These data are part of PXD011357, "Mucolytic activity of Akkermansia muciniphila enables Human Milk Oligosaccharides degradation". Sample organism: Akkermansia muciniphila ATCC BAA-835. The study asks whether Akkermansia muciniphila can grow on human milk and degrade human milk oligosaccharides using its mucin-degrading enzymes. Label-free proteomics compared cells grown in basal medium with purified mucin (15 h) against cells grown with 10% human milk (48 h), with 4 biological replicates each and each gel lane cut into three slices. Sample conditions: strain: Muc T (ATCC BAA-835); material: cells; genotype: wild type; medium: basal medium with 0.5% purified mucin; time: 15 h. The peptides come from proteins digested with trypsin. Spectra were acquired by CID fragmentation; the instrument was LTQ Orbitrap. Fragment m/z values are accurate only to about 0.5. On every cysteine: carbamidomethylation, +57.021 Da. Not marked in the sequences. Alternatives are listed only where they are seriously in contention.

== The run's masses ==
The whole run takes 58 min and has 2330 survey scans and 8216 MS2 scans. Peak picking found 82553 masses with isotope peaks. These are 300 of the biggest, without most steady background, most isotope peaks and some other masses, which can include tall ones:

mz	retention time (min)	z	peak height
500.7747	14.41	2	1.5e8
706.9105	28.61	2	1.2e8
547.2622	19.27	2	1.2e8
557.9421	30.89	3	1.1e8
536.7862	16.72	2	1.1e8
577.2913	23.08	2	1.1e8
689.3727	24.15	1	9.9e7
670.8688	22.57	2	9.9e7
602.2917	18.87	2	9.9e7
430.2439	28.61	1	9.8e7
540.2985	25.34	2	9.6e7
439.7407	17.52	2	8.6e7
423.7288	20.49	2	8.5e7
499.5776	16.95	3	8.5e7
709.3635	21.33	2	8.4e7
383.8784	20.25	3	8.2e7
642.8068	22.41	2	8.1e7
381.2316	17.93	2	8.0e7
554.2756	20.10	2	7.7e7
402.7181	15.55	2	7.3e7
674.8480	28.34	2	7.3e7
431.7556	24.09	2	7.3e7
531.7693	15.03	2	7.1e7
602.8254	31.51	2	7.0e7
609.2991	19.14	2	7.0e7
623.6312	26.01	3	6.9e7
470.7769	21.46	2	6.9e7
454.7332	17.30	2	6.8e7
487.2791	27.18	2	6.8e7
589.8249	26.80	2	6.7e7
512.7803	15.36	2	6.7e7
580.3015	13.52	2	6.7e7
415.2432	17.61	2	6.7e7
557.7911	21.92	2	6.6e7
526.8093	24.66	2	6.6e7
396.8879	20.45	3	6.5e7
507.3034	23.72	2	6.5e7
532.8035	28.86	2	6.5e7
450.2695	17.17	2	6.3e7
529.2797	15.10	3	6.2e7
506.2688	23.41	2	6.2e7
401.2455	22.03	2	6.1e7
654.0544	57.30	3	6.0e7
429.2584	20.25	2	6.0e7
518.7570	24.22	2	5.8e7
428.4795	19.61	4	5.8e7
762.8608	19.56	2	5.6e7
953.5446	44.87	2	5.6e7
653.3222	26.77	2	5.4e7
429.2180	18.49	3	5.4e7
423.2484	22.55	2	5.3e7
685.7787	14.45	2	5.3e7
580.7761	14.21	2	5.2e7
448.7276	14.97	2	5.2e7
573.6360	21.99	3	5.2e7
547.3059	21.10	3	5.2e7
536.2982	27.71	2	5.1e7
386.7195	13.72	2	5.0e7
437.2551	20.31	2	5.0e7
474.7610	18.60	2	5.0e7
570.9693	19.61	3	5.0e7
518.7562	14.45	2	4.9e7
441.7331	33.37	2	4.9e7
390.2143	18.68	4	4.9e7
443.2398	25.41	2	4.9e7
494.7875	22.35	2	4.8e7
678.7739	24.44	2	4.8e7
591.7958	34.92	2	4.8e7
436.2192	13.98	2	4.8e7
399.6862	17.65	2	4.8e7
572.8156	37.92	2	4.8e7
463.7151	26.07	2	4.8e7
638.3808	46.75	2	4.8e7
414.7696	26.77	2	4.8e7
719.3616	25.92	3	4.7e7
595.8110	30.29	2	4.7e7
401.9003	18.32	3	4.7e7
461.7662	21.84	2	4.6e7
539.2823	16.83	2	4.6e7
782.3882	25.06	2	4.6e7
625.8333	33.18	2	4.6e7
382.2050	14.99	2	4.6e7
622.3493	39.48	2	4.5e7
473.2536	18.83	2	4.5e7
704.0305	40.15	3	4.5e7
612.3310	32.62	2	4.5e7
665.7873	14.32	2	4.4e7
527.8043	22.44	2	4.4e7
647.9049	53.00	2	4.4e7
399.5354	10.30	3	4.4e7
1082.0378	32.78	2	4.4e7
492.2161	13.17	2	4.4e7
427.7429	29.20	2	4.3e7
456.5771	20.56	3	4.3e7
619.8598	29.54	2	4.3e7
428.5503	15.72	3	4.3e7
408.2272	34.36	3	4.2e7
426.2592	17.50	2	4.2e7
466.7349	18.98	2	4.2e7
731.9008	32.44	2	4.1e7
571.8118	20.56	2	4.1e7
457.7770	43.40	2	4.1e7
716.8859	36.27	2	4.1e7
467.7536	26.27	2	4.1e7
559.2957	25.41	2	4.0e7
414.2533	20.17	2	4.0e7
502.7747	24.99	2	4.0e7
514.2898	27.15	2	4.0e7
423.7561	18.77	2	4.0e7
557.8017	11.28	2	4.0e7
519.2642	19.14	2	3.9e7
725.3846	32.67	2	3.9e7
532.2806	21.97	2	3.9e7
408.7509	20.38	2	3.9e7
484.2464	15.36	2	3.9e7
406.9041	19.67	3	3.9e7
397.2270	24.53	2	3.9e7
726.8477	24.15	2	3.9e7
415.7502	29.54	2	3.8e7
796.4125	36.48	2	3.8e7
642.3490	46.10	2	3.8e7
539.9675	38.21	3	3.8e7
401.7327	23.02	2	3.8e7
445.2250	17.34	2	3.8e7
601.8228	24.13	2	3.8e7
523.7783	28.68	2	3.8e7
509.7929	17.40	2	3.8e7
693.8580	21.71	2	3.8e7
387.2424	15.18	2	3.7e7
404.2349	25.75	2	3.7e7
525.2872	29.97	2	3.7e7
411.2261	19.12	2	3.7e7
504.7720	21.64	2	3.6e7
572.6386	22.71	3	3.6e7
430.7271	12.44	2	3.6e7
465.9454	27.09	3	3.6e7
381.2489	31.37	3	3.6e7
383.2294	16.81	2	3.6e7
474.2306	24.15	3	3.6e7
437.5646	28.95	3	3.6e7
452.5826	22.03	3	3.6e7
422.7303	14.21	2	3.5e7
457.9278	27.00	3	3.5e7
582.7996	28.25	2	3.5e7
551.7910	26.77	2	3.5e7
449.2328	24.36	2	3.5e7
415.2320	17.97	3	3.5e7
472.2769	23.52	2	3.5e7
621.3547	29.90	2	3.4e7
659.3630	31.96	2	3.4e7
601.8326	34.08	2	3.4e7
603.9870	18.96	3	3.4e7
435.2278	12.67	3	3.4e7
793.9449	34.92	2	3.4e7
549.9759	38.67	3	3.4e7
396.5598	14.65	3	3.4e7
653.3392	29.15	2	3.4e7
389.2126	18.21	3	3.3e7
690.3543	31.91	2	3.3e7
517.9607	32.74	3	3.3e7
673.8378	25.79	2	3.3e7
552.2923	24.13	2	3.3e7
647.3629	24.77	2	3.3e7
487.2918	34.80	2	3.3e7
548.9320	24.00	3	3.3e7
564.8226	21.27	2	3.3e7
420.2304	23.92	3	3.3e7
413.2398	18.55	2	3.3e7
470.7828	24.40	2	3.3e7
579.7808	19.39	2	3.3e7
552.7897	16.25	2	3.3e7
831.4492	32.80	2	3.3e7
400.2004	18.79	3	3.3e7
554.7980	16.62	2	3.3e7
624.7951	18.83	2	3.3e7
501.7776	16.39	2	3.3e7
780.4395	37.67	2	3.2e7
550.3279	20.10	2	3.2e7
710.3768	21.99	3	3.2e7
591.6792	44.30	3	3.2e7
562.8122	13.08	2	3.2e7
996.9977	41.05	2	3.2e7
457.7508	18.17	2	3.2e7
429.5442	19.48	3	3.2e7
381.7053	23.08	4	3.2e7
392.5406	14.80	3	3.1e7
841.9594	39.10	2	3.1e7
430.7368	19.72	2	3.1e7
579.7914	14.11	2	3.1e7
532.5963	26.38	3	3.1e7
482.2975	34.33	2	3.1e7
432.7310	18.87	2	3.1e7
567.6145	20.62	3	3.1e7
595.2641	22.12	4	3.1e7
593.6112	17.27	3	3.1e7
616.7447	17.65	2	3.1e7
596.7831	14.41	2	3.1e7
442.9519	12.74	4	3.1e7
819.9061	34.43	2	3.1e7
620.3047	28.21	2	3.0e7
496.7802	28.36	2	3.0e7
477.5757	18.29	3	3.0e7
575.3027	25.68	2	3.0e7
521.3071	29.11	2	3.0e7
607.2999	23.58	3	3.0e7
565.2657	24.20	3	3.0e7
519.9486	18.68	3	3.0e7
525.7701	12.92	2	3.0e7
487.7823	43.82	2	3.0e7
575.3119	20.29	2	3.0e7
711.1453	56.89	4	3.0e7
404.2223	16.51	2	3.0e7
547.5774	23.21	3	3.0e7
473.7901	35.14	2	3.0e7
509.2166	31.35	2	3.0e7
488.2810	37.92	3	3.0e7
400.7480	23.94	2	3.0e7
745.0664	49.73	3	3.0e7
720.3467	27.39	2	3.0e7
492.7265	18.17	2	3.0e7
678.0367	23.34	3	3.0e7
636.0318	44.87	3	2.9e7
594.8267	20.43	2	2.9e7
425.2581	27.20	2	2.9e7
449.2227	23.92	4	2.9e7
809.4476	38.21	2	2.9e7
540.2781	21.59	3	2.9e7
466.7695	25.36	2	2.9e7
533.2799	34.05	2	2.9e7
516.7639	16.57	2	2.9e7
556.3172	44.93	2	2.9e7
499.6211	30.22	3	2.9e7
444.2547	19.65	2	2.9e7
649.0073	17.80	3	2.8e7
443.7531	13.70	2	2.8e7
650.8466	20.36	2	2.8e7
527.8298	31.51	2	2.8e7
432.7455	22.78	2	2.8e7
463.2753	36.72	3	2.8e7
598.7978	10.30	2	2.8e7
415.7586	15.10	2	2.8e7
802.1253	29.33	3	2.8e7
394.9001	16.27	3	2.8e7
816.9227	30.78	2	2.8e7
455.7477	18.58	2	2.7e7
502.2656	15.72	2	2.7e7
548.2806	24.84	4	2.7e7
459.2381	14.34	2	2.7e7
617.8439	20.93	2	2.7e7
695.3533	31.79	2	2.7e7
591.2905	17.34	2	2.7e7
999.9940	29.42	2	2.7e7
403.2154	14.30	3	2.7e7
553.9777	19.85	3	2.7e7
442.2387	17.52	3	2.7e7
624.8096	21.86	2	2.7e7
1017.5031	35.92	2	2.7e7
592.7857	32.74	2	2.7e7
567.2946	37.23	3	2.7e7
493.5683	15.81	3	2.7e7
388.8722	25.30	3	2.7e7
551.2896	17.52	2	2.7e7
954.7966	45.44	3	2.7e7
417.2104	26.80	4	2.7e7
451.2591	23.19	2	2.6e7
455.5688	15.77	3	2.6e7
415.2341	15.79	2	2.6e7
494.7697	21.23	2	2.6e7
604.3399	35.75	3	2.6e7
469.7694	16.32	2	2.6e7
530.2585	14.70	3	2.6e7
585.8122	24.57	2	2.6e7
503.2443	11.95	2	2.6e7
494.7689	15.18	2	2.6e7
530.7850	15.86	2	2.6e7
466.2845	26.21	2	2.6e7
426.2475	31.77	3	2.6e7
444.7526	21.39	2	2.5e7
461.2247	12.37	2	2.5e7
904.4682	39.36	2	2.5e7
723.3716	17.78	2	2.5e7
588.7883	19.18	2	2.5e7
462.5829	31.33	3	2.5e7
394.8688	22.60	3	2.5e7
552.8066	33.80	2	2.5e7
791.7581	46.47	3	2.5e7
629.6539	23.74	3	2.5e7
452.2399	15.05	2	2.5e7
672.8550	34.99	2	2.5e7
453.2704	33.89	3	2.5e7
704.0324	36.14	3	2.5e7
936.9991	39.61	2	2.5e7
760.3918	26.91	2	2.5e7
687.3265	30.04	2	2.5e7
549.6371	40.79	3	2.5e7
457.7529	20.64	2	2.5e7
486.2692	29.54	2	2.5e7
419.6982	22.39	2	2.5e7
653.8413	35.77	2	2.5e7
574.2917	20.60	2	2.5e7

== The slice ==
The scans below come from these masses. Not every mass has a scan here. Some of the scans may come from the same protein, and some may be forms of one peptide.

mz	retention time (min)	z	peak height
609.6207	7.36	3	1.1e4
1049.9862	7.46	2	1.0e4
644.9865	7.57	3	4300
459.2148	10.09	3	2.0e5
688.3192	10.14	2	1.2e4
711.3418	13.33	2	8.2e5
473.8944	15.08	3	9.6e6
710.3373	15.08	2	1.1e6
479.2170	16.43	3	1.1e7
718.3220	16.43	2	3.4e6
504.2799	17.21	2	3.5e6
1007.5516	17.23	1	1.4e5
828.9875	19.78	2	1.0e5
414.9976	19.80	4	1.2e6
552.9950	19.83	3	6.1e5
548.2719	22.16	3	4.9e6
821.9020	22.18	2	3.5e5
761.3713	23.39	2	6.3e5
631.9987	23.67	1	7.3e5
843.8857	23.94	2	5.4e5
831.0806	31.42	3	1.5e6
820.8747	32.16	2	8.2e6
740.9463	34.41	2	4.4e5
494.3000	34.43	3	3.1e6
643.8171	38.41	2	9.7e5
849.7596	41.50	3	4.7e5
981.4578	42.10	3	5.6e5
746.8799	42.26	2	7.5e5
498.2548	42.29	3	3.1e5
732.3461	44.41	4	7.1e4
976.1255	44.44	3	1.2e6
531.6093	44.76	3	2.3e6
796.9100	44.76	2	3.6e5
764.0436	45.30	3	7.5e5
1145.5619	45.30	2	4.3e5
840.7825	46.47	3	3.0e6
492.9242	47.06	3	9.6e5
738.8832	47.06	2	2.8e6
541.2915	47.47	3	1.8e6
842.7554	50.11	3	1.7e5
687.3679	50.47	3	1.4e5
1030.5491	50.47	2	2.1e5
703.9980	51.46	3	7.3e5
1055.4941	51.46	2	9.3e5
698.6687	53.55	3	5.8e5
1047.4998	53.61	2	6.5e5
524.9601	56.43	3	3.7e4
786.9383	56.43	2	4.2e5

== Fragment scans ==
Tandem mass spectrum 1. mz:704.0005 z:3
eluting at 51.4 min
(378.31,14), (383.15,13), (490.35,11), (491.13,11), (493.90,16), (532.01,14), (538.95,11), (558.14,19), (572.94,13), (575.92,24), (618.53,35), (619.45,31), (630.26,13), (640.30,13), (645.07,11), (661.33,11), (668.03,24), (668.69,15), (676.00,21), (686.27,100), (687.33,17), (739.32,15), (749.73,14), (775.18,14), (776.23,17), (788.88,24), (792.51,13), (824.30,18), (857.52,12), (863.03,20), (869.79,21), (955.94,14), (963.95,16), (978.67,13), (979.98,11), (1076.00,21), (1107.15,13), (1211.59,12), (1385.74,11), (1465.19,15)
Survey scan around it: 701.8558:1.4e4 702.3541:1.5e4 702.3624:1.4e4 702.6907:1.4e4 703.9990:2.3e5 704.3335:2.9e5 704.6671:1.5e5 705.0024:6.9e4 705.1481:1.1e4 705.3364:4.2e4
Ion assignments: 532.01 is y5; 645.07 is y6 +L; 618.53 is y11++; 668.03 is y12++ +V; 788.88 is y14++ +QL; 775.18 is b7; 538.95 is b10++ +VSD; 1465.19 is b13 +ELM(+15.99)
Putative peptide: AEDAFQLVSDELM(+15.99)LDGNAR, 0.90

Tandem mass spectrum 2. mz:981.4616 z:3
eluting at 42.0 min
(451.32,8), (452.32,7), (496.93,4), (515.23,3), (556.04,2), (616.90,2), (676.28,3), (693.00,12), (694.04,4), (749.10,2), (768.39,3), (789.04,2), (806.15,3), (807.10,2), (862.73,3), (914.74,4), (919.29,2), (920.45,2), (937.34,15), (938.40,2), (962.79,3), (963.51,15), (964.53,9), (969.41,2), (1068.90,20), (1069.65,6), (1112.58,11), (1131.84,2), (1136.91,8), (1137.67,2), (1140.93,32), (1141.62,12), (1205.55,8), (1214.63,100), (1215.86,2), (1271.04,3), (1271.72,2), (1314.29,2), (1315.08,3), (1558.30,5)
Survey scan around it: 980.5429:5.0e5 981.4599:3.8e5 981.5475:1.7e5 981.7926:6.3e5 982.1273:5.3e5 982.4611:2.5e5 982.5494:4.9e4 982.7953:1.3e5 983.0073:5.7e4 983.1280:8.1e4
Ion assignments: 556.04 is y4; 768.39 is y6 +PD; 693.00 is y11++; 862.73 is y14++ +NLL; 920.45 is y15++ +D; 1068.90 is y18++ +PEA; 1112.58 is y19++ +S; 1140.93 is y20++ +G; 1214.63 is y21++ +F; 1271.04 is y22++ +I; 914.74 is y24+++ +NS; 515.23 is b5; 1205.55 is y21-H2O++
Putative peptide: AENSIFGSPEADNLLPKDEFPDYAM(+15.99)R, 0.99

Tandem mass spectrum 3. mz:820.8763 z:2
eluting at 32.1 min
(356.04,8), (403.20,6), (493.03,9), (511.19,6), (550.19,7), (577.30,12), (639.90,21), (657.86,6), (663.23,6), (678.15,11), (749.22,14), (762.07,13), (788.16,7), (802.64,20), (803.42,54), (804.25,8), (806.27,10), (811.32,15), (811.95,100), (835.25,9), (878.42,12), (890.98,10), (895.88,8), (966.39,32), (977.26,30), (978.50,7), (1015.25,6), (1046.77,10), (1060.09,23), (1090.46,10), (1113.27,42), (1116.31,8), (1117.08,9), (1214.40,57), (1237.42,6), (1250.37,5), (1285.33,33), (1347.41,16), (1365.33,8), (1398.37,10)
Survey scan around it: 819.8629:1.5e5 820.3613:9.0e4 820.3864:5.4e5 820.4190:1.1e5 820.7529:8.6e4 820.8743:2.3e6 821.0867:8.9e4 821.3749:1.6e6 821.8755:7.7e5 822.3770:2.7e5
Ion assignments: 577.30 is y4; 678.15 is y5 +T; 806.27 is y6 +Q; 966.39 is y7 +C; 1113.27 is y8 +F; 1214.40 is y9 +T; 1285.33 is y10 +A; 1398.37 is y11 +L; 356.04 is b3 +QNL; 835.25 is b7; 1250.37 is b10 +QTW; 1365.33 is b11 +D; 788.16 is y6-H2O; 511.19 is b5-NH3; 1347.41 is b11-H2O; 811.95 is precursor-H2O++
Putative peptide: QNLATFCQTWDEK, 0.99

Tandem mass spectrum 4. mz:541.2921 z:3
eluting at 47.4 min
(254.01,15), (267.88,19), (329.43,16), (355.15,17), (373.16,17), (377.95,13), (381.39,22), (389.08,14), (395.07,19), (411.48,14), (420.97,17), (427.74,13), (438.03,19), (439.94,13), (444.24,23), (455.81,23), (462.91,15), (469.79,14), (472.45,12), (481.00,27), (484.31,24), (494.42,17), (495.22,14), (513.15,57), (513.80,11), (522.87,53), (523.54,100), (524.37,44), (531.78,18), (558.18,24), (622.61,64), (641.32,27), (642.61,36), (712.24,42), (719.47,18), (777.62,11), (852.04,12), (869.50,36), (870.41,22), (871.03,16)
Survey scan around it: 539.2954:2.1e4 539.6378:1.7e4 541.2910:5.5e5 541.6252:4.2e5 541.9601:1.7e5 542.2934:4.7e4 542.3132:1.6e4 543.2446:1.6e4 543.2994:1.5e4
Ion assignments: 355.15 is y5++; 642.61 is b12++; 484.31 is b5-H2O
Putative peptide: GYIAPQAVIEELYR, 0.60

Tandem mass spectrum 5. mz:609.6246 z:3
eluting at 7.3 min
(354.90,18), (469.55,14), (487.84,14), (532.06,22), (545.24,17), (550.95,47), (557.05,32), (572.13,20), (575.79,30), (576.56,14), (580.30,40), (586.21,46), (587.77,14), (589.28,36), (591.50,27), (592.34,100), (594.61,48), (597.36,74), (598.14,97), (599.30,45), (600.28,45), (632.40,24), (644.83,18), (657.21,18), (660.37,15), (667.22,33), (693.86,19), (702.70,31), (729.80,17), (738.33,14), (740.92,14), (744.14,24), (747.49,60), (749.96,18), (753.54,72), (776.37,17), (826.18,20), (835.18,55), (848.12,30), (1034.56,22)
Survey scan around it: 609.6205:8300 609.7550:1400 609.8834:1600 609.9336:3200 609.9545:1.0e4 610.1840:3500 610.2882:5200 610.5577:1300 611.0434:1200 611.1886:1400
Ion assignments: 660.37 is y6; 747.49 is y7 +S; 1034.56 is y10 +GET; 702.70 is y13++ +NKQ; 753.54 is y14++ +T; 835.18 is y15++ +Y; 557.05 is y15+++; 586.21 is y16+++ +S; 740.92 is b14++; 693.86 is y13-H2O++; 826.18 is y15-H2O++; 532.06 is b10-H2O++; 632.40 is b12-H2O++; 776.37 is b15++ or b7-NH3
Putative peptide: ASYTNKQGETSNAQAEK, 0.98

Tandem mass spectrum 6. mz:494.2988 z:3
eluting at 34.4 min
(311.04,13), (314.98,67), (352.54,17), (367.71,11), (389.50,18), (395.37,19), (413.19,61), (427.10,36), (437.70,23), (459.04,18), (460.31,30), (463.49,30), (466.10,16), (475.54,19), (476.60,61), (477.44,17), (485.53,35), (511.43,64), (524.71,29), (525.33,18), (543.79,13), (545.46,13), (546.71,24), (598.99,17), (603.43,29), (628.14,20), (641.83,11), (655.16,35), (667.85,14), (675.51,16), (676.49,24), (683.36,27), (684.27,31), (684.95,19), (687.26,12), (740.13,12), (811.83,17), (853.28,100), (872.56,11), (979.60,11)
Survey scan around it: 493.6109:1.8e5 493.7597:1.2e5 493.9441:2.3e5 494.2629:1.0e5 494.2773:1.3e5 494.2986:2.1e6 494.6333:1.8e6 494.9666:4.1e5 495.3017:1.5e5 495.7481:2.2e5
Ion assignments: 460.31 is y4; 628.14 is y6 +PA; 314.98 is y6++; 853.28 is b7; 427.10 is b7++; 511.43 is b9++ +PA; 546.71 is b10++ +A; 603.43 is b11++ +I
Putative peptide: VLRIEELPAAITR, 0.95

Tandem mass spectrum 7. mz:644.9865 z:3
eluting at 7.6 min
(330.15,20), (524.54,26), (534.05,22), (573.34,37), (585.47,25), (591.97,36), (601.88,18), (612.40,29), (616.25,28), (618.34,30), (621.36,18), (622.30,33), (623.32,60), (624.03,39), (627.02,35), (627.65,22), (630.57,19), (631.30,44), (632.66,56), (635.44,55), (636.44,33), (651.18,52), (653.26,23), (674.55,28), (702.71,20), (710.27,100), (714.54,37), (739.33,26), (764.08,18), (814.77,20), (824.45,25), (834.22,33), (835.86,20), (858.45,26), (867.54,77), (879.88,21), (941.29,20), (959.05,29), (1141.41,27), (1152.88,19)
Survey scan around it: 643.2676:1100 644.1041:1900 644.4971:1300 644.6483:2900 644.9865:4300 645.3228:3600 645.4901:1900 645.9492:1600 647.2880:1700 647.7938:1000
Ion assignments: none made
Putative peptide: unidentified

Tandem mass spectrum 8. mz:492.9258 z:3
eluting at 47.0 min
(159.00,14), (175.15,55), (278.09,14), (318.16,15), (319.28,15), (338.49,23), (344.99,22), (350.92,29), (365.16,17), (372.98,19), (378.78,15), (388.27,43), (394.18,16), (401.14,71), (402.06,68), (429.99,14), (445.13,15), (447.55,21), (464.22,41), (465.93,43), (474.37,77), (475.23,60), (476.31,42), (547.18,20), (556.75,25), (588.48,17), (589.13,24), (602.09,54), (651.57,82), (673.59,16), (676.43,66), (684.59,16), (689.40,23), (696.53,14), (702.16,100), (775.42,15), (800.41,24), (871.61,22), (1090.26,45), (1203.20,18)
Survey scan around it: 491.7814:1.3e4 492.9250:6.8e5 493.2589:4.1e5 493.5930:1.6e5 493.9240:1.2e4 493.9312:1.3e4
Ion assignments: 175.15 is y1 +R; 547.18 is y4 +CLV; 676.43 is y5 +E; 338.49 is y5++; 775.42 is y6 +V; 388.27 is y6++; 445.13 is y7++ +L; 673.59 is y12++; 589.13 is b6; 702.16 is b7 +L; 401.14 is b8++ +V; 465.93 is b9++ +E; 1090.26 is b10 +C; 602.09 is b11++ +L; 651.57 is b12++ +V
Putative peptide: MTGAEVLVECLVR, 0.99

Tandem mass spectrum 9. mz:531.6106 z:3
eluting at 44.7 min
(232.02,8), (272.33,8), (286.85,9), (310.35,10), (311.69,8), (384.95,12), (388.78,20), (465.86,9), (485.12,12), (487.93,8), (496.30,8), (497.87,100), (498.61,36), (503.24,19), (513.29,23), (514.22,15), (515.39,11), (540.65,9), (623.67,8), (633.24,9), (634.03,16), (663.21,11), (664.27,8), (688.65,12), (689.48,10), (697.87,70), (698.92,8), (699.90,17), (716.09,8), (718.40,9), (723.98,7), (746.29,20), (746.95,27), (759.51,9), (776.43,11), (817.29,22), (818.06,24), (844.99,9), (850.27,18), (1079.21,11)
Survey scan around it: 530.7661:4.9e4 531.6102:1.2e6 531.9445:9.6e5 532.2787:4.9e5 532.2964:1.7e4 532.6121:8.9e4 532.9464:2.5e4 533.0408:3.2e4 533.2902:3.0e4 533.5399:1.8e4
Ion assignments: 663.21 is y5; 776.43 is y6 +I; 388.78 is y6++; 311.69 is y8+++ +GV; 540.65 is y9++ +F; 697.87 is y11++ +EW; 746.29 is y12++ +P; 497.87 is y12+++; 718.40 is b6; 817.29 is b7 +V; 723.98 is b12++; 465.86 is b8++ or y11+++; 633.24 is y10++ or a5
Putative peptide: TPEWFGVIDSWKK, 0.99

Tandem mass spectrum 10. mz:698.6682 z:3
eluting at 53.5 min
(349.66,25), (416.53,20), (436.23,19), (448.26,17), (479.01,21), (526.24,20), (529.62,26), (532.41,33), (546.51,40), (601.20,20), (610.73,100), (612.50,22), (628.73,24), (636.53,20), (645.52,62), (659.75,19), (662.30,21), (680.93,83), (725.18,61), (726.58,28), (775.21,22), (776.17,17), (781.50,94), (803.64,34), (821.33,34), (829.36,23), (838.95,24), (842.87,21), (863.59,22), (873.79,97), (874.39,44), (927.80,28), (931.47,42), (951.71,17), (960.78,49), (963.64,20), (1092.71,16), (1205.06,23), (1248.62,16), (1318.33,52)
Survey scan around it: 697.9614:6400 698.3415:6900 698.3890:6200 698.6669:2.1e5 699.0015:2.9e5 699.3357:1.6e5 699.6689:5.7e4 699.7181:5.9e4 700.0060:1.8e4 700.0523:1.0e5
Compared with scan 1, this peptide measures about 16.00 Da lighter. The peaks in common include scan 1's b7, y5 and y6. Moved by the same mass, divided by the ion's charge: scan 1's y11++ to 610.73.
Ion assignments: 532.41 is y5; 645.52 is y6 +L; 610.73 is y11++; 662.30 is b6; 775.21 is b7 +L; 874.39 is b8 +V; 1318.33 is b12; 659.75 is b12++; 725.18 is b13++ +M; 960.78 is b18++; 529.62 is b10-H2O++
Putative peptide: AEDAFQLVSDELMLDGNAR, 0.90

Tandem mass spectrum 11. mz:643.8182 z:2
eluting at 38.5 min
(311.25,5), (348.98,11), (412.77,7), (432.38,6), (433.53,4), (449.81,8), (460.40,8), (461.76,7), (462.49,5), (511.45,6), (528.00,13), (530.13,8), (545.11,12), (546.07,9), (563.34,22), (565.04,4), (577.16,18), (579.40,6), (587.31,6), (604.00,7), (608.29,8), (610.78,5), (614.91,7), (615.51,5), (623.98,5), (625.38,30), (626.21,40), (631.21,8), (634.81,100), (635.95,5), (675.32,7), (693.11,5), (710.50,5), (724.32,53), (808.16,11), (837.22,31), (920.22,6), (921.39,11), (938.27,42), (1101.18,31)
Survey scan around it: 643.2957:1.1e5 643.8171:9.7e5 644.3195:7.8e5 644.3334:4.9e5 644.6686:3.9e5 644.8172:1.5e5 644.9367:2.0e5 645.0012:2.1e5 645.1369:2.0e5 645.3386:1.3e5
Ion assignments: 577.16 is y5; 724.32 is y6 +F; 837.22 is y7 +L; 938.27 is y8 +T; 1101.18 is y9 +Y; 608.29 is y10++ +N; 449.81 is b4; 563.34 is b5 +L; 545.11 is b5-H2O; 693.11 is b6-NH3; 808.16 is b7-NH3; 348.98 is b3 or y3; 921.39 is b8-NH3 or y8-NH3; 634.81 is precursor-H2O++
Putative peptide: ANYTLFDLSDK, 0.99

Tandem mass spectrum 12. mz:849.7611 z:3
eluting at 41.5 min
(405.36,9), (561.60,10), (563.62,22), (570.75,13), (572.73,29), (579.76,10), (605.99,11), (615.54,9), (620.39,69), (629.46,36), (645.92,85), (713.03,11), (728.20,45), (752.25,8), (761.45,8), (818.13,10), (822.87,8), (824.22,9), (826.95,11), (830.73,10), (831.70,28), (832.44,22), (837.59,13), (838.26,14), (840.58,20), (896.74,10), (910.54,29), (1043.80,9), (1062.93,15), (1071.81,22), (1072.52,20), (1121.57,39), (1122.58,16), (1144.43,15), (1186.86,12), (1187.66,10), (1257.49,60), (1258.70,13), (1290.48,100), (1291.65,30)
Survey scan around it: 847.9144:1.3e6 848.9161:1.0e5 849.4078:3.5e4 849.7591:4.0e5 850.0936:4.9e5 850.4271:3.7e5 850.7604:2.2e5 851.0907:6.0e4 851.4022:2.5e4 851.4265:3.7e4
Ion assignments: 405.36 is y3 +VMR; 561.60 is y9++; 1290.48 is y11 +PA; 645.92 is y11++; 910.54 is y16++; 728.20 is b6; 1144.43 is b10; 572.73 is b10++; 1257.49 is b11 +L; 629.46 is b11++; 1071.81 is b19++; 1121.57 is b20++ +V; 1186.86 is b21++ +M; 620.39 is b11-H2O++; 761.45 is b14-H2O++; 1062.93 is b19-H2O++; 1291.65 is y11 isotope
Putative peptide: TRGWQVPAFTLPANCQDTVVMR, 0.90

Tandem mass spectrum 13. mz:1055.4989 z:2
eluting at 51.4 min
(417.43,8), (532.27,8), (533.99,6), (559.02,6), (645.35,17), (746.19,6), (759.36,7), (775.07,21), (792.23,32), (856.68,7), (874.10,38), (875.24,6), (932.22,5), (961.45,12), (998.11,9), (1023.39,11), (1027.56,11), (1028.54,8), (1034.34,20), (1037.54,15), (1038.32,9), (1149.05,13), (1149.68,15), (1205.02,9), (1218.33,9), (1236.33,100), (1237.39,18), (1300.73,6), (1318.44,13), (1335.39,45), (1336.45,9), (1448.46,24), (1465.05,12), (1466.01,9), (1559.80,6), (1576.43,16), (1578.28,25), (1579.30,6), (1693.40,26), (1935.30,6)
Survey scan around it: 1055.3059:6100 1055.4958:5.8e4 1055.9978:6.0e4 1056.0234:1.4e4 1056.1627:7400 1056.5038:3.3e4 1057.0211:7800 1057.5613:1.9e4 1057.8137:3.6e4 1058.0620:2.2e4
The same neutral mass as scan 1, in a different charge state and at about the same time. Recurring here: scan 1's b7, y5 and y6.
Ion assignments: 532.27 is y5; 645.35 is y6 +L; 792.23 is y7 +M(+15.99); 1034.34 is y9 +EL; 1149.05 is y10 +D; 1236.33 is y11 +S; 1335.39 is y12 +V; 1448.46 is y13 +L; 1576.43 is y14 +Q; 533.99 is b5; 775.07 is b7 +QL; 874.10 is b8 +V; 961.45 is b9 +S; 1318.44 is b12 +DEL; 1578.28 is b14 +M(+15.99)L; 1693.40 is b15 +D; 1218.33 is y11-H2O; 875.24 is b8 isotope; 1237.39 is y11 isotope; 1336.45 is y12 isotope; 1579.30 is b14 isotope
Putative peptide: AEDAFQLVSDELM(+15.99)LDGNAR, 0.99

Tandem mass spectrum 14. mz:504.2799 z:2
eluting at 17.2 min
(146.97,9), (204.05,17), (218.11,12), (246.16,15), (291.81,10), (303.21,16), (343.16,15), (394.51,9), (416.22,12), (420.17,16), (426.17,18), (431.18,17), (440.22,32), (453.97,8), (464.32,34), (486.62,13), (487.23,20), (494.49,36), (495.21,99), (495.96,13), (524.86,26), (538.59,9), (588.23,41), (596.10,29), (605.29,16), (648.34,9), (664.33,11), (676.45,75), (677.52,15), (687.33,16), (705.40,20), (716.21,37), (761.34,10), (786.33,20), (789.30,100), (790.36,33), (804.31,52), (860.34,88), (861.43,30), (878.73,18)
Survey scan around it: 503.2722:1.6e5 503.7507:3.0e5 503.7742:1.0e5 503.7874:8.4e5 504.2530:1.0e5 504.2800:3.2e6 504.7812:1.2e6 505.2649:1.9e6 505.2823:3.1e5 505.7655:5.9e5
Ion assignments: 146.97 is y1 +K; 204.05 is y2 +G; 303.21 is y3 +V; 416.22 is y4 +I; 487.23 is y5 +A; 588.23 is y6 +T; 716.21 is y7 +Q; 440.22 is y8++ +Y; 291.81 is b3 +AGY; 420.17 is b4 +Q; 705.40 is b7 +TAI; 804.31 is b8 +V; 687.33 is b7-H2O; 786.33 is b8-H2O; 495.21 is precursor-H2O++
Putative peptide: AGYQTAIVGK, 0.99

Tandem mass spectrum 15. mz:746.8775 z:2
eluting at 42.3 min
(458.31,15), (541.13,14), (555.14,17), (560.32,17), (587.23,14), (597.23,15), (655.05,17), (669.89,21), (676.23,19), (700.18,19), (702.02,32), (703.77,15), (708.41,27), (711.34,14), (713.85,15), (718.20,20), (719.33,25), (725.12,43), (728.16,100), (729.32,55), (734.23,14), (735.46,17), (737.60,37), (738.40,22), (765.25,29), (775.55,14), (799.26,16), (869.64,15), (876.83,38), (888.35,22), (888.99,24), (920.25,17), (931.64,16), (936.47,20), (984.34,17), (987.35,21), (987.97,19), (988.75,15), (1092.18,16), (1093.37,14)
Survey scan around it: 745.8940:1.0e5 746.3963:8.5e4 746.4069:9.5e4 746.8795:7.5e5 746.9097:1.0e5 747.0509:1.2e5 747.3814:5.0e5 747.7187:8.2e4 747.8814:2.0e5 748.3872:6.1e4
Ion assignments: 676.23 is y5; 888.35 is y7 +LV; 987.35 is y8 +V; 718.20 is b7; 587.23 is b6-H2O; 700.18 is b7-H2O; 799.26 is b8-H2O; 737.60 is precursor-H2O++
Putative peptide: M(+15.99)TGAEVLVECLVR, 0.90

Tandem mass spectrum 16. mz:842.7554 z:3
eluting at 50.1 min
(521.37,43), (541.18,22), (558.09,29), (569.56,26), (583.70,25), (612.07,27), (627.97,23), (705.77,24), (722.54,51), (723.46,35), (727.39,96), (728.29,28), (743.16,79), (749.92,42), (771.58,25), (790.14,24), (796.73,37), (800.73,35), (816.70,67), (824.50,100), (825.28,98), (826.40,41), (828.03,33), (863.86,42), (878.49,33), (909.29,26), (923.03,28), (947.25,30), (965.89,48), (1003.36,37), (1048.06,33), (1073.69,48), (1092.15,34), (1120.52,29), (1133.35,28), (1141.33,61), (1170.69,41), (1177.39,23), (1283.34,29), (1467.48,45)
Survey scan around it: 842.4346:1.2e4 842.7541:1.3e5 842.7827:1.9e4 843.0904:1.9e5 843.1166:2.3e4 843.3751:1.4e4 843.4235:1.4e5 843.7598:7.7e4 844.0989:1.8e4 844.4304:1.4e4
Ion assignments: 863.86 is y16++; 1120.52 is y22++; 947.25 is b10; 828.03 is b17++; 1141.33 is b23++; 541.18 is b6-H2O or y5-H2O
Putative peptide: AESAISAAVFASDAYISQGQEALAR, 0.60

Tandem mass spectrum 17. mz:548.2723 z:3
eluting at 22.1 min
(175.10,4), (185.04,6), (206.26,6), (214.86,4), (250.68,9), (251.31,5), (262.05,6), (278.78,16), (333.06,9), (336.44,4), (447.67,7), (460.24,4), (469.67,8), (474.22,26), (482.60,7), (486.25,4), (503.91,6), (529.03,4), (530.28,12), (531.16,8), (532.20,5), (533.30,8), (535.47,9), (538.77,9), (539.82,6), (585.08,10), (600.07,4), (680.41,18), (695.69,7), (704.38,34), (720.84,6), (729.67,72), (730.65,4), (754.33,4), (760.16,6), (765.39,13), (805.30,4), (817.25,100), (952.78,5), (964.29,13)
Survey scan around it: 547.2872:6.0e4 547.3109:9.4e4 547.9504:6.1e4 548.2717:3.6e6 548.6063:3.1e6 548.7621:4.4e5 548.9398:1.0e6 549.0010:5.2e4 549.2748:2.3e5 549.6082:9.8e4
Ion assignments: 474.22 is y4; 680.41 is y11++; 729.67 is y12++ +V; 765.39 is y13++ +A; 185.04 is b2 +LA; 469.67 is b8++; 585.08 is b10++ +CA
Putative peptide: LAVKPQWDCAPSRD, 0.99

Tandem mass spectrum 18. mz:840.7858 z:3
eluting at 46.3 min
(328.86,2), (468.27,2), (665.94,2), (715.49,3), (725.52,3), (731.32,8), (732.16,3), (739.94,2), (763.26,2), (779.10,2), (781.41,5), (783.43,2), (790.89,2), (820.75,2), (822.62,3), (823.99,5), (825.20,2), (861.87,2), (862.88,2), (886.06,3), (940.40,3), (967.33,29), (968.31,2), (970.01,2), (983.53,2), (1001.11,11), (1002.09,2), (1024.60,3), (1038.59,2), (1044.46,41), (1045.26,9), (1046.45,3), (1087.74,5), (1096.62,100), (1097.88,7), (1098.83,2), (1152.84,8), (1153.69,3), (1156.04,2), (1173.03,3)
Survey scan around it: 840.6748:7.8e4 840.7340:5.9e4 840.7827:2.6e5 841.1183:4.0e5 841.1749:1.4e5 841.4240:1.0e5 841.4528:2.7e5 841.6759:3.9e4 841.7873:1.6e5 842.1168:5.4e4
Ion assignments: 861.87 is y16++; 1096.62 is y21++; 1152.84 is y22++ +I; 1087.74 is y21-H2O++; 781.41 is b8-NH3; 1024.60 is b10-H2O
Putative peptide: SQIPVATTLMGIGAMPETHPLSLR, 0.60

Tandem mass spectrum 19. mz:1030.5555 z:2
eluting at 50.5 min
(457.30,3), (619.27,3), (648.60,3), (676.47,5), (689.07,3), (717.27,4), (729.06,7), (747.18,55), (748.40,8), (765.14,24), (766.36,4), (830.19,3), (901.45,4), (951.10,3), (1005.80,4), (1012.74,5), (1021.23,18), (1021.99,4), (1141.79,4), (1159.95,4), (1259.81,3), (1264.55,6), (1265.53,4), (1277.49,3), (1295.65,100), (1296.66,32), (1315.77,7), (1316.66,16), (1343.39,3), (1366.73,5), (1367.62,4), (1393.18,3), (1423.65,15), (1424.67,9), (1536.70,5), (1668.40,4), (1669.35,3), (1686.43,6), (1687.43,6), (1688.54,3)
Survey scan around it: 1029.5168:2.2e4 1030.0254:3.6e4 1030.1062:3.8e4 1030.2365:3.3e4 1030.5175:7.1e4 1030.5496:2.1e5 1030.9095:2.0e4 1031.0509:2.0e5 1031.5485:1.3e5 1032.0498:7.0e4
Ion assignments: 717.27 is y6; 830.19 is y7 +I; 901.45 is y8 +A; 1295.65 is y12; 1366.73 is y13 +A; 1423.65 is y14 +G; 1536.70 is y15 +L; 765.14 is b8; 1277.49 is y12-H2O; 619.27 is b6-H2O; 747.18 is b8-H2O; 1021.23 is precursor-H2O++; 1296.66 is y12 isotope; 1367.62 is y13 isotope; 1424.67 is y14 isotope
Putative peptide: MFSGTLGAPPTVAILDNLSR, 0.90

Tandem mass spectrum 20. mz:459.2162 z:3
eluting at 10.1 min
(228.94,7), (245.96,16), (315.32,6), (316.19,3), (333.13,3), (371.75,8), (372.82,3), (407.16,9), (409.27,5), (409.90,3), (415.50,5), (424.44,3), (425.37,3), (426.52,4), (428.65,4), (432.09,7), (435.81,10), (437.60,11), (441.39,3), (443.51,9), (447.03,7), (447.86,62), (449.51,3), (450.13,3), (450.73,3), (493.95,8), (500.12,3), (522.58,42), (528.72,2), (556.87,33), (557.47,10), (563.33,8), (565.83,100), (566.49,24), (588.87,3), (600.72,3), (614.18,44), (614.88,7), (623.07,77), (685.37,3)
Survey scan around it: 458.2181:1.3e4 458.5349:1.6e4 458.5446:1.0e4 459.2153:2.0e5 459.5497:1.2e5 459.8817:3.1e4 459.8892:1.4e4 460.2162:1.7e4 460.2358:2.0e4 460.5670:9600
Ion assignments: 493.95 is y8++; 522.58 is y9++ +G; 565.83 is y10++ +S; 623.07 is y11++ +N; 245.96 is b2 +MN; 333.13 is b3 +S; 447.03 is b5 +GG
Putative peptide: MNSGGCNIRNPR, 0.85

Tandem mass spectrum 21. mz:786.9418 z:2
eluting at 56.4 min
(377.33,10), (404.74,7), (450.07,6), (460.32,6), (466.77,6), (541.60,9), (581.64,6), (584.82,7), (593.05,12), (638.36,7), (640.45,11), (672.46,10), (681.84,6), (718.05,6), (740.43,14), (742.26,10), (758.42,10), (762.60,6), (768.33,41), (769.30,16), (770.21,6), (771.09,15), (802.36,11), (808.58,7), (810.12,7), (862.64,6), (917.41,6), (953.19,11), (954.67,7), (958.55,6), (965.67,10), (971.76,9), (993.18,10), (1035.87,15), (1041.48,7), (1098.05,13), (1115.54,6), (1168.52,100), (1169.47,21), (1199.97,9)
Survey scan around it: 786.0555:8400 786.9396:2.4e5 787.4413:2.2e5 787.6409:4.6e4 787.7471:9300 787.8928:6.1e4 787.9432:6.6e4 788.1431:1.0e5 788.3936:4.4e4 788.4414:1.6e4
Ion assignments: 460.32 is y3 +VWR; 802.36 is y6 +GWV; 958.55 is y8 +GV; 1168.52 is y10 +PL; 584.82 is y10++; 672.46 is b7; 1169.47 is y10 isotope
Putative peptide: YGLAPLGVGWVVWR, 0.90

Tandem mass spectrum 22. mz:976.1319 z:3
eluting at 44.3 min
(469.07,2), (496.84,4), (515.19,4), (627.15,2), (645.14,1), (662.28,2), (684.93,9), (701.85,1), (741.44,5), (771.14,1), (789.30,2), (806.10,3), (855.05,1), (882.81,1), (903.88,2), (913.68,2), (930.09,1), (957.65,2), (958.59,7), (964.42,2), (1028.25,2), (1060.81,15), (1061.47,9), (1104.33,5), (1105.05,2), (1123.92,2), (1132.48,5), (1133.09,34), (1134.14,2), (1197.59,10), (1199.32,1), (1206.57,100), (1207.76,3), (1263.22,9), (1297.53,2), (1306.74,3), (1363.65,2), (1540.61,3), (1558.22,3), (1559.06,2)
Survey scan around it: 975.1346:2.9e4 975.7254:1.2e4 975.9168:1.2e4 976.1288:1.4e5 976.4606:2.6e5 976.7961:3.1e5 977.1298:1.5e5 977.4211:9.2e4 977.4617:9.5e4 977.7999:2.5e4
Against scan 2, the neutral mass is about 15.99 Da lighter. Recurring here: scan 2's b5. Moved by the same mass, divided by the ion's charge: that scan's y11++ to 684.93, y18++ to 1060.81, y19++ to 1104.33, y20++ to 1133.09, y21++ to 1206.57.
Ion assignments: 684.93 is y11++; 741.44 is y12++ +L; 1060.81 is y18++; 1104.33 is y19++ +S; 1133.09 is y20++ +G; 1206.57 is y21++ +F; 1263.22 is y22++ +I; 1306.74 is y23++ +S; 515.19 is b5; 806.10 is b8 +FGS; 1197.59 is y21-H2O++; 1540.61 is b15-H2O
Putative peptide: AENSIFGSPEADNLLPKDEFPDYAMR, 0.90

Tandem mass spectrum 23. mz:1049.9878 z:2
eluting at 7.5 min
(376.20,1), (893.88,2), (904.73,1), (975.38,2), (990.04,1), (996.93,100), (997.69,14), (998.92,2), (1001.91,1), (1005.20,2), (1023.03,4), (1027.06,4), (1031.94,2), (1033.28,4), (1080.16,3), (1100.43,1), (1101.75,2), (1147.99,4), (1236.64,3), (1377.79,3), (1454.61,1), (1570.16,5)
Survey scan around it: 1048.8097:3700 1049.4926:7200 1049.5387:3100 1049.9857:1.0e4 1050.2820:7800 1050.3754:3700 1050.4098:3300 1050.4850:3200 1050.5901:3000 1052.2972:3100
Ion assignments: none made
Putative peptide: not identified

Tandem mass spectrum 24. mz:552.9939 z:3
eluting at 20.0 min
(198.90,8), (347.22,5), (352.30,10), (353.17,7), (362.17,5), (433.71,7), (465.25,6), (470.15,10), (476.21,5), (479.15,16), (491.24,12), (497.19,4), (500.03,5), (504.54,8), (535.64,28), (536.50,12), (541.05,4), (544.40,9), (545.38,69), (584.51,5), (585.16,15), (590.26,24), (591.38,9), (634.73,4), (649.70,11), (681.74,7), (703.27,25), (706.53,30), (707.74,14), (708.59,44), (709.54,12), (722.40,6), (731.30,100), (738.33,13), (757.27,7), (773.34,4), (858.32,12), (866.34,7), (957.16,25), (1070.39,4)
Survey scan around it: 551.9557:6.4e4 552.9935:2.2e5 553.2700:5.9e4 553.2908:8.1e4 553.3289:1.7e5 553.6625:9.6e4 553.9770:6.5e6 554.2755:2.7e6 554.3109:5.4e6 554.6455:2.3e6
Ion assignments: 757.27 is y7; 535.64 is y10++ +QGK; 584.51 is y11++ +P; 634.73 is y12++ +T; 708.59 is y13++ +F; 706.53 is b13++; 504.54 is b14+++ +V; 544.40 is y5-NH3
Putative peptide: IKFTPQGKPVVTDVK, 0.90

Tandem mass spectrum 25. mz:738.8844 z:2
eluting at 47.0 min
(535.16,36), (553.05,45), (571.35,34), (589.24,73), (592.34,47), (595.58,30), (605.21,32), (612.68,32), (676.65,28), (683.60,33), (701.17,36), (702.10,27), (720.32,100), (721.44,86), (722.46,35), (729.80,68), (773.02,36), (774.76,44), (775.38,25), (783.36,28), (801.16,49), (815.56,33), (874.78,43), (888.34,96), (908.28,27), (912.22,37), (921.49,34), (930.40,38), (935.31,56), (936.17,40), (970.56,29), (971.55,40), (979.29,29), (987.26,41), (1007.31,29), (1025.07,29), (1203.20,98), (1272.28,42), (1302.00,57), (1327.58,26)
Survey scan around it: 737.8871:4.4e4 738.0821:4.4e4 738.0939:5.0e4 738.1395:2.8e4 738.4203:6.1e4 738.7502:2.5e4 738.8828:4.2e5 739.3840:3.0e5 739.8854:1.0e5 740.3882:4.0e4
Ion assignments: 775.38 is y6; 888.34 is y7 +L; 987.26 is y8 +V; 589.24 is b6; 801.16 is b8 +LV; 930.40 is b9 +E; 1203.20 is b11 +CL; 1327.58 is y12-H2O; 783.36 is b8-H2O; 729.80 is precursor-H2O++
Putative peptide: MTGAEVLVECLVR, 0.99

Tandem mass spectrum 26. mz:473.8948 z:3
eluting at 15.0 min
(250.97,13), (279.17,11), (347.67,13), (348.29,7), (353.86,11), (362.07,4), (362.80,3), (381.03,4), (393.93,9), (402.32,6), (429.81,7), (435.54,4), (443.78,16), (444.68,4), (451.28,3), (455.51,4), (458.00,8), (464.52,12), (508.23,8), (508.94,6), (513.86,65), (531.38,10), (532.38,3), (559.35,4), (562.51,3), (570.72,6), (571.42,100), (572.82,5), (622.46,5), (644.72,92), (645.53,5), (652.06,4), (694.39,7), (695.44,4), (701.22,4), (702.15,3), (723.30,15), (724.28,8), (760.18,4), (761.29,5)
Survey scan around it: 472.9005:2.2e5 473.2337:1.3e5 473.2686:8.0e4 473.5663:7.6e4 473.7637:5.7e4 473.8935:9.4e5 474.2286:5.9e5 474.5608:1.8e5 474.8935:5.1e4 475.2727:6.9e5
Ion assignments: 559.35 is y5; 513.86 is y9++; 571.42 is y10++ +D; 644.72 is y11++ +F; 279.17 is b2 +MF; 250.97 is a2
Putative peptide: MFDPNQKPDTAR, 0.90

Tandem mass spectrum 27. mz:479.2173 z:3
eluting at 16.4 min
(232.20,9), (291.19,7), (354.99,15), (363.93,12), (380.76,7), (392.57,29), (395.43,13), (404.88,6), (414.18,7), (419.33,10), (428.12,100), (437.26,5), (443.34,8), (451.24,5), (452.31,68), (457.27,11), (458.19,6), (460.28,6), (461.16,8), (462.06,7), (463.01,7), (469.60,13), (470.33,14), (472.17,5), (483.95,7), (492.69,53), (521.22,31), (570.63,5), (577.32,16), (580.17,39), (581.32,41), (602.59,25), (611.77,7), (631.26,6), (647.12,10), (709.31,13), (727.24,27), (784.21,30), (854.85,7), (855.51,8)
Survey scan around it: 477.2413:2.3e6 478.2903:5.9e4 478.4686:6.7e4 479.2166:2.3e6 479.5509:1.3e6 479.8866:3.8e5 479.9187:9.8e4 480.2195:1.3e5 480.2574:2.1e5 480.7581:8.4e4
Ion assignments: 232.20 is y2 +GR; 452.31 is y4 +GY; 581.32 is y5 +E; 709.31 is y7 +GA; 580.17 is b6; 727.24 is b7 +F; 784.21 is b8 +G; 392.57 is b8++; 855.51 is b9 +A; 428.12 is b9++; 631.26 is b13++; 419.33 is b9-H2O++; 395.43 is y3 or b3; 492.69 is y10++ or b10++; 521.22 is y11++ or b11++
Putative peptide: HEQGGAFGAEGYGR, 0.99

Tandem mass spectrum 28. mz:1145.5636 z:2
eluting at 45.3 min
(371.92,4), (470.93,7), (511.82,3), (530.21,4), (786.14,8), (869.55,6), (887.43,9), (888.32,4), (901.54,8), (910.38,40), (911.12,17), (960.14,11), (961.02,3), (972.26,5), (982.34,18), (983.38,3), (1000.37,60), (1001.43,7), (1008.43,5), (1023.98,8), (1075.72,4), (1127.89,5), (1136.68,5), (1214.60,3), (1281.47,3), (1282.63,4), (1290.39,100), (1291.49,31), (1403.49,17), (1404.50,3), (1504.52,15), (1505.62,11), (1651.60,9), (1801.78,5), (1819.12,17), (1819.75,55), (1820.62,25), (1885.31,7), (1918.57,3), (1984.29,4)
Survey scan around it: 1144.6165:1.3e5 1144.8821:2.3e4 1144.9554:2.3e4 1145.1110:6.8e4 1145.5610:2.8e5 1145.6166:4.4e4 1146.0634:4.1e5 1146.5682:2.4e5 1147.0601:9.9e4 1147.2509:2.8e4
Compared with scan 12, this peptide measures about 257.15 Da lighter. Shared peaks include scan 12's y11 and y16++. Moved by the same mass: scan 12's b6 to 470.93 (b4 here), b10 to 887.43 (b8 here), b11 to 1000.37 (b9 here).
Ion assignments: 1008.43 is y8; 1290.39 is y11 +PAN; 1403.49 is y12 +L; 1504.52 is y13 +T; 1651.60 is y14 +F; 1819.75 is y16 +PA; 910.38 is y16++; 960.14 is y17++ +V; 1023.98 is y18++ +Q; 371.92 is b3 +GWQ; 470.93 is b4 +V; 786.14 is b7 +PAF; 887.43 is b8 +T; 1000.37 is b9 +L; 1282.63 is b12 +PAN; 1801.78 is y16-H2O; 901.54 is y16-H2O++; 982.34 is b9-H2O; 972.26 is a9; 888.32 is b8 isotope; 1001.43 is b9 isotope; 1291.49 is y11 isotope; 1404.50 is y12 isotope; 1505.62 is y13 isotope; 1820.62 is y16 isotope
Putative peptide: GWQVPAFTLPANCQDTVVMR, 0.90

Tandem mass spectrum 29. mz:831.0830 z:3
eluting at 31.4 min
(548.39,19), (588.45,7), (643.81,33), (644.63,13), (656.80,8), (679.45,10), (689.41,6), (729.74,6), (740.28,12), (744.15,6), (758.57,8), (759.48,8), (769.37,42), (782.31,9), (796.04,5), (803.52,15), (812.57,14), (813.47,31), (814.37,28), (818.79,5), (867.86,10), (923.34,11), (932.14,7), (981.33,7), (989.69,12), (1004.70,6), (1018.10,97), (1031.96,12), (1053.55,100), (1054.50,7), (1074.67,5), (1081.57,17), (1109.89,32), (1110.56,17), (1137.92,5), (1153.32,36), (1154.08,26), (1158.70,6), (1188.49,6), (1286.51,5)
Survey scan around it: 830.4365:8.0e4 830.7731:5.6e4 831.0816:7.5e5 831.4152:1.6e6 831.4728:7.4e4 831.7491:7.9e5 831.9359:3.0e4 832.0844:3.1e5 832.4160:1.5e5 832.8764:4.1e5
Ion assignments: 1286.51 is y11; 643.81 is y11++; 679.45 is y12++ +A; 729.74 is y13++ +T; 803.52 is y14++ +F; 867.86 is y15++ +E; 989.69 is y17++ +NE; 1018.10 is y18++ +G; 1053.55 is y19++ +A; 1109.89 is y20++ +L; 1153.32 is y21++ +S; 769.37 is y21+++; 740.28 is b8-NH3; 1188.49 is b12-NH3
Putative peptide: NASLAGNEEFTAPCSNIKVEIAR, 0.99

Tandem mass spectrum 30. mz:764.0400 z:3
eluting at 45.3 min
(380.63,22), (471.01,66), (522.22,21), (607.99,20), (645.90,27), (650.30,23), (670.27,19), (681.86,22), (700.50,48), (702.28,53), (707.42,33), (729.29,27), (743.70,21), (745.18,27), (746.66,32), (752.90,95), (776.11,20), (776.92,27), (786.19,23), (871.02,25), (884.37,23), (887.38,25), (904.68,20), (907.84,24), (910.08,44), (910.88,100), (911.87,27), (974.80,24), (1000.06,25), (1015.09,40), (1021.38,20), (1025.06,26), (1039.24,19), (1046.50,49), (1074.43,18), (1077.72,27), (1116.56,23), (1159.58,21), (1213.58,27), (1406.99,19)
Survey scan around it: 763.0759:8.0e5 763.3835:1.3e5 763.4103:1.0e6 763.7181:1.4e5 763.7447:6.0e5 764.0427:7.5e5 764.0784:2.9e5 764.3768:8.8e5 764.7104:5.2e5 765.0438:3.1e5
The same neutral mass as scan 28, at another charge and at about the same time. The peaks in common include that scan's b4, b7 and b8.
Ion assignments: 645.90 is y11++; 702.28 is y12++ +L; 752.90 is y13++ +T; 910.88 is y16++ +PAF; 471.01 is b4; 786.19 is b7 +PAF; 887.38 is b8 +T; 743.70 is y13-H2O++; 776.92 is b14-H2O++
Putative peptide: GWQVPAFTLPANCQDTVVMR, 0.90

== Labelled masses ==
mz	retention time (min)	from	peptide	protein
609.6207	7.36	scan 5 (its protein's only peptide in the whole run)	ASYTNKQGETSNAQAEK	Organic solvent tolerance-like N-terminal domain-containing protein (B2UPY0) (rests on one peptide)
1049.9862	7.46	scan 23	unknown	-
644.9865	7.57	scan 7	unknown	-
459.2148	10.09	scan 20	MNSGGCNIRNPR	-
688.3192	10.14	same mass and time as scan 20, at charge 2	MNSGGCNIRNPR	-
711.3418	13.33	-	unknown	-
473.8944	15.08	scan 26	MFDPNQKPDTAR	Glutamate decarboxylase (B2UN99)
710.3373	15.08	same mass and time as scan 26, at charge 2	MFDPNQKPDTAR	Glutamate decarboxylase (B2UN99)
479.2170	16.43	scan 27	HEQGGAFGAEGYGR	Acetolactate synthase (B2UM25)
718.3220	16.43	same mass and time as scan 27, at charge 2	HEQGGAFGAEGYGR	Acetolactate synthase (B2UM25)
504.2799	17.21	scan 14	AGYQTAIVGK	Sulfatase (B2UQX4)
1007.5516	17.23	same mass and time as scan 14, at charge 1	AGYQTAIVGK	Sulfatase (B2UQX4)
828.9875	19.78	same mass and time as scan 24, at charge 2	IKFTPQGKPVVTDVK	rpsH
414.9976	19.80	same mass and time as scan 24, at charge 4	IKFTPQGKPVVTDVK	rpsH
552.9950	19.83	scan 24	IKFTPQGKPVVTDVK	rpsH
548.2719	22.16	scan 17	LAVKPQWDCAPSRD	Sulfatase (B2UQX4)
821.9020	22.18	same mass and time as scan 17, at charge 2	LAVKPQWDCAPSRD	Sulfatase (B2UQX4)
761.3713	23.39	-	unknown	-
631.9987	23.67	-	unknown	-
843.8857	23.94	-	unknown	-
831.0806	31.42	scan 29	NASLAGNEEFTAPCSNIKVEIAR	rpsH
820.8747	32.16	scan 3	QNLATFCQTWDEK	Glutamate decarboxylase (B2UN99)
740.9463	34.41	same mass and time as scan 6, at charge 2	VLRIEELPAAITR	Acetolactate synthase (B2UM25)
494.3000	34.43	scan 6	VLRIEELPAAITR	Acetolactate synthase (B2UM25)
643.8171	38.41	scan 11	ANYTLFDLSDK	Glutamate decarboxylase (B2UN99)
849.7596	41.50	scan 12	TRGWQVPAFTLPANCQDTVVMR	Glutamate decarboxylase (B2UN99)
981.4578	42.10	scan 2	AENSIFGSPEADNLLPKDEFPDYAM(+15.99)R	Glutamate decarboxylase (B2UN99)
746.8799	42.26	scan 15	M(+15.99)TGAEVLVECLVR	Acetolactate synthase (B2UM25)
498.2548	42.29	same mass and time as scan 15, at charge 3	M(+15.99)TGAEVLVECLVR	Acetolactate synthase (B2UM25)
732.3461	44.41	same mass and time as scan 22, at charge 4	AENSIFGSPEADNLLPKDEFPDYAMR	Glutamate decarboxylase (B2UN99)
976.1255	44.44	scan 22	AENSIFGSPEADNLLPKDEFPDYAMR	Glutamate decarboxylase (B2UN99)
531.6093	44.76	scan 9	TPEWFGVIDSWKK	Acetolactate synthase (B2UM25)
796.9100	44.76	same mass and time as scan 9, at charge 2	TPEWFGVIDSWKK	Acetolactate synthase (B2UM25)
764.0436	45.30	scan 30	GWQVPAFTLPANCQDTVVMR	Glutamate decarboxylase (B2UN99)
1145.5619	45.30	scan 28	GWQVPAFTLPANCQDTVVMR	Glutamate decarboxylase (B2UN99)
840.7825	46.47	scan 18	SQIPVATTLMGIGAMPETHPLSLR (uncertain)	Acetolactate synthase (B2UM25), if the peptide is right
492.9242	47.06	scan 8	MTGAEVLVECLVR	Acetolactate synthase (B2UM25)
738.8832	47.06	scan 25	MTGAEVLVECLVR	Acetolactate synthase (B2UM25)
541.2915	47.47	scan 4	GYIAPQAVIEELYR (uncertain)	Acetolactate synthase (B2UM25), if the peptide is right
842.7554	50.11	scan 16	AESAISAAVFASDAYISQGQEALAR (uncertain)	Tetratricopeptide repeat protein (B2UQR2), if the peptide is right
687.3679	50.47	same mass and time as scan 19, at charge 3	MFSGTLGAPPTVAILDNLSR	Tetratricopeptide repeat protein (B2UQR2)
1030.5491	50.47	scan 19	MFSGTLGAPPTVAILDNLSR	Tetratricopeptide repeat protein (B2UQR2)
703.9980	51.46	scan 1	AEDAFQLVSDELM(+15.99)LDGNAR	Glutamate decarboxylase (B2UN99)
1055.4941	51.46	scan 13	AEDAFQLVSDELM(+15.99)LDGNAR	Glutamate decarboxylase (B2UN99)
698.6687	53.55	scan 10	AEDAFQLVSDELMLDGNAR	Glutamate decarboxylase (B2UN99)
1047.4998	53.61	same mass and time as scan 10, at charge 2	AEDAFQLVSDELMLDGNAR	Glutamate decarboxylase (B2UN99)
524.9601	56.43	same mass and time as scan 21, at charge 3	YGLAPLGVGWVVWR	Glutamate decarboxylase (B2UN99)
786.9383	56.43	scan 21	YGLAPLGVGWVVWR	Glutamate decarboxylase (B2UN99)

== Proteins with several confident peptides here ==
- Scans 1, 2, 3, 10, 11, 12, 13, 21, 22, 26, 28 and 30: 8 peptides of Glutamate decarboxylase (Amuc_0372, B2UN99). These scans cover residues 1-70, 275-288, 386-396 and 399-420 of its 466 residues.
- Scans 6, 8, 9, 15, 25 and 27: 4 peptides of Acetolactate synthase (Amuc_1650, B2UM25). These scans cover residues 16-28, 62-75, 360-372 and 547-559 of its 617 residues. Scans 4 and 18 may belong here too.
- Scans 14 and 17: 2 peptides of Sulfatase (Amuc_1033, B2UQX4). These scans cover residues 122-131 and 568-581 of its 581 residues.
- Scans 24 and 29: 2 peptides of Small ribosomal subunit protein uS8 (rpsH, B2UQM4). These scans cover residues 17-39 and 65-79 of its 133 residues.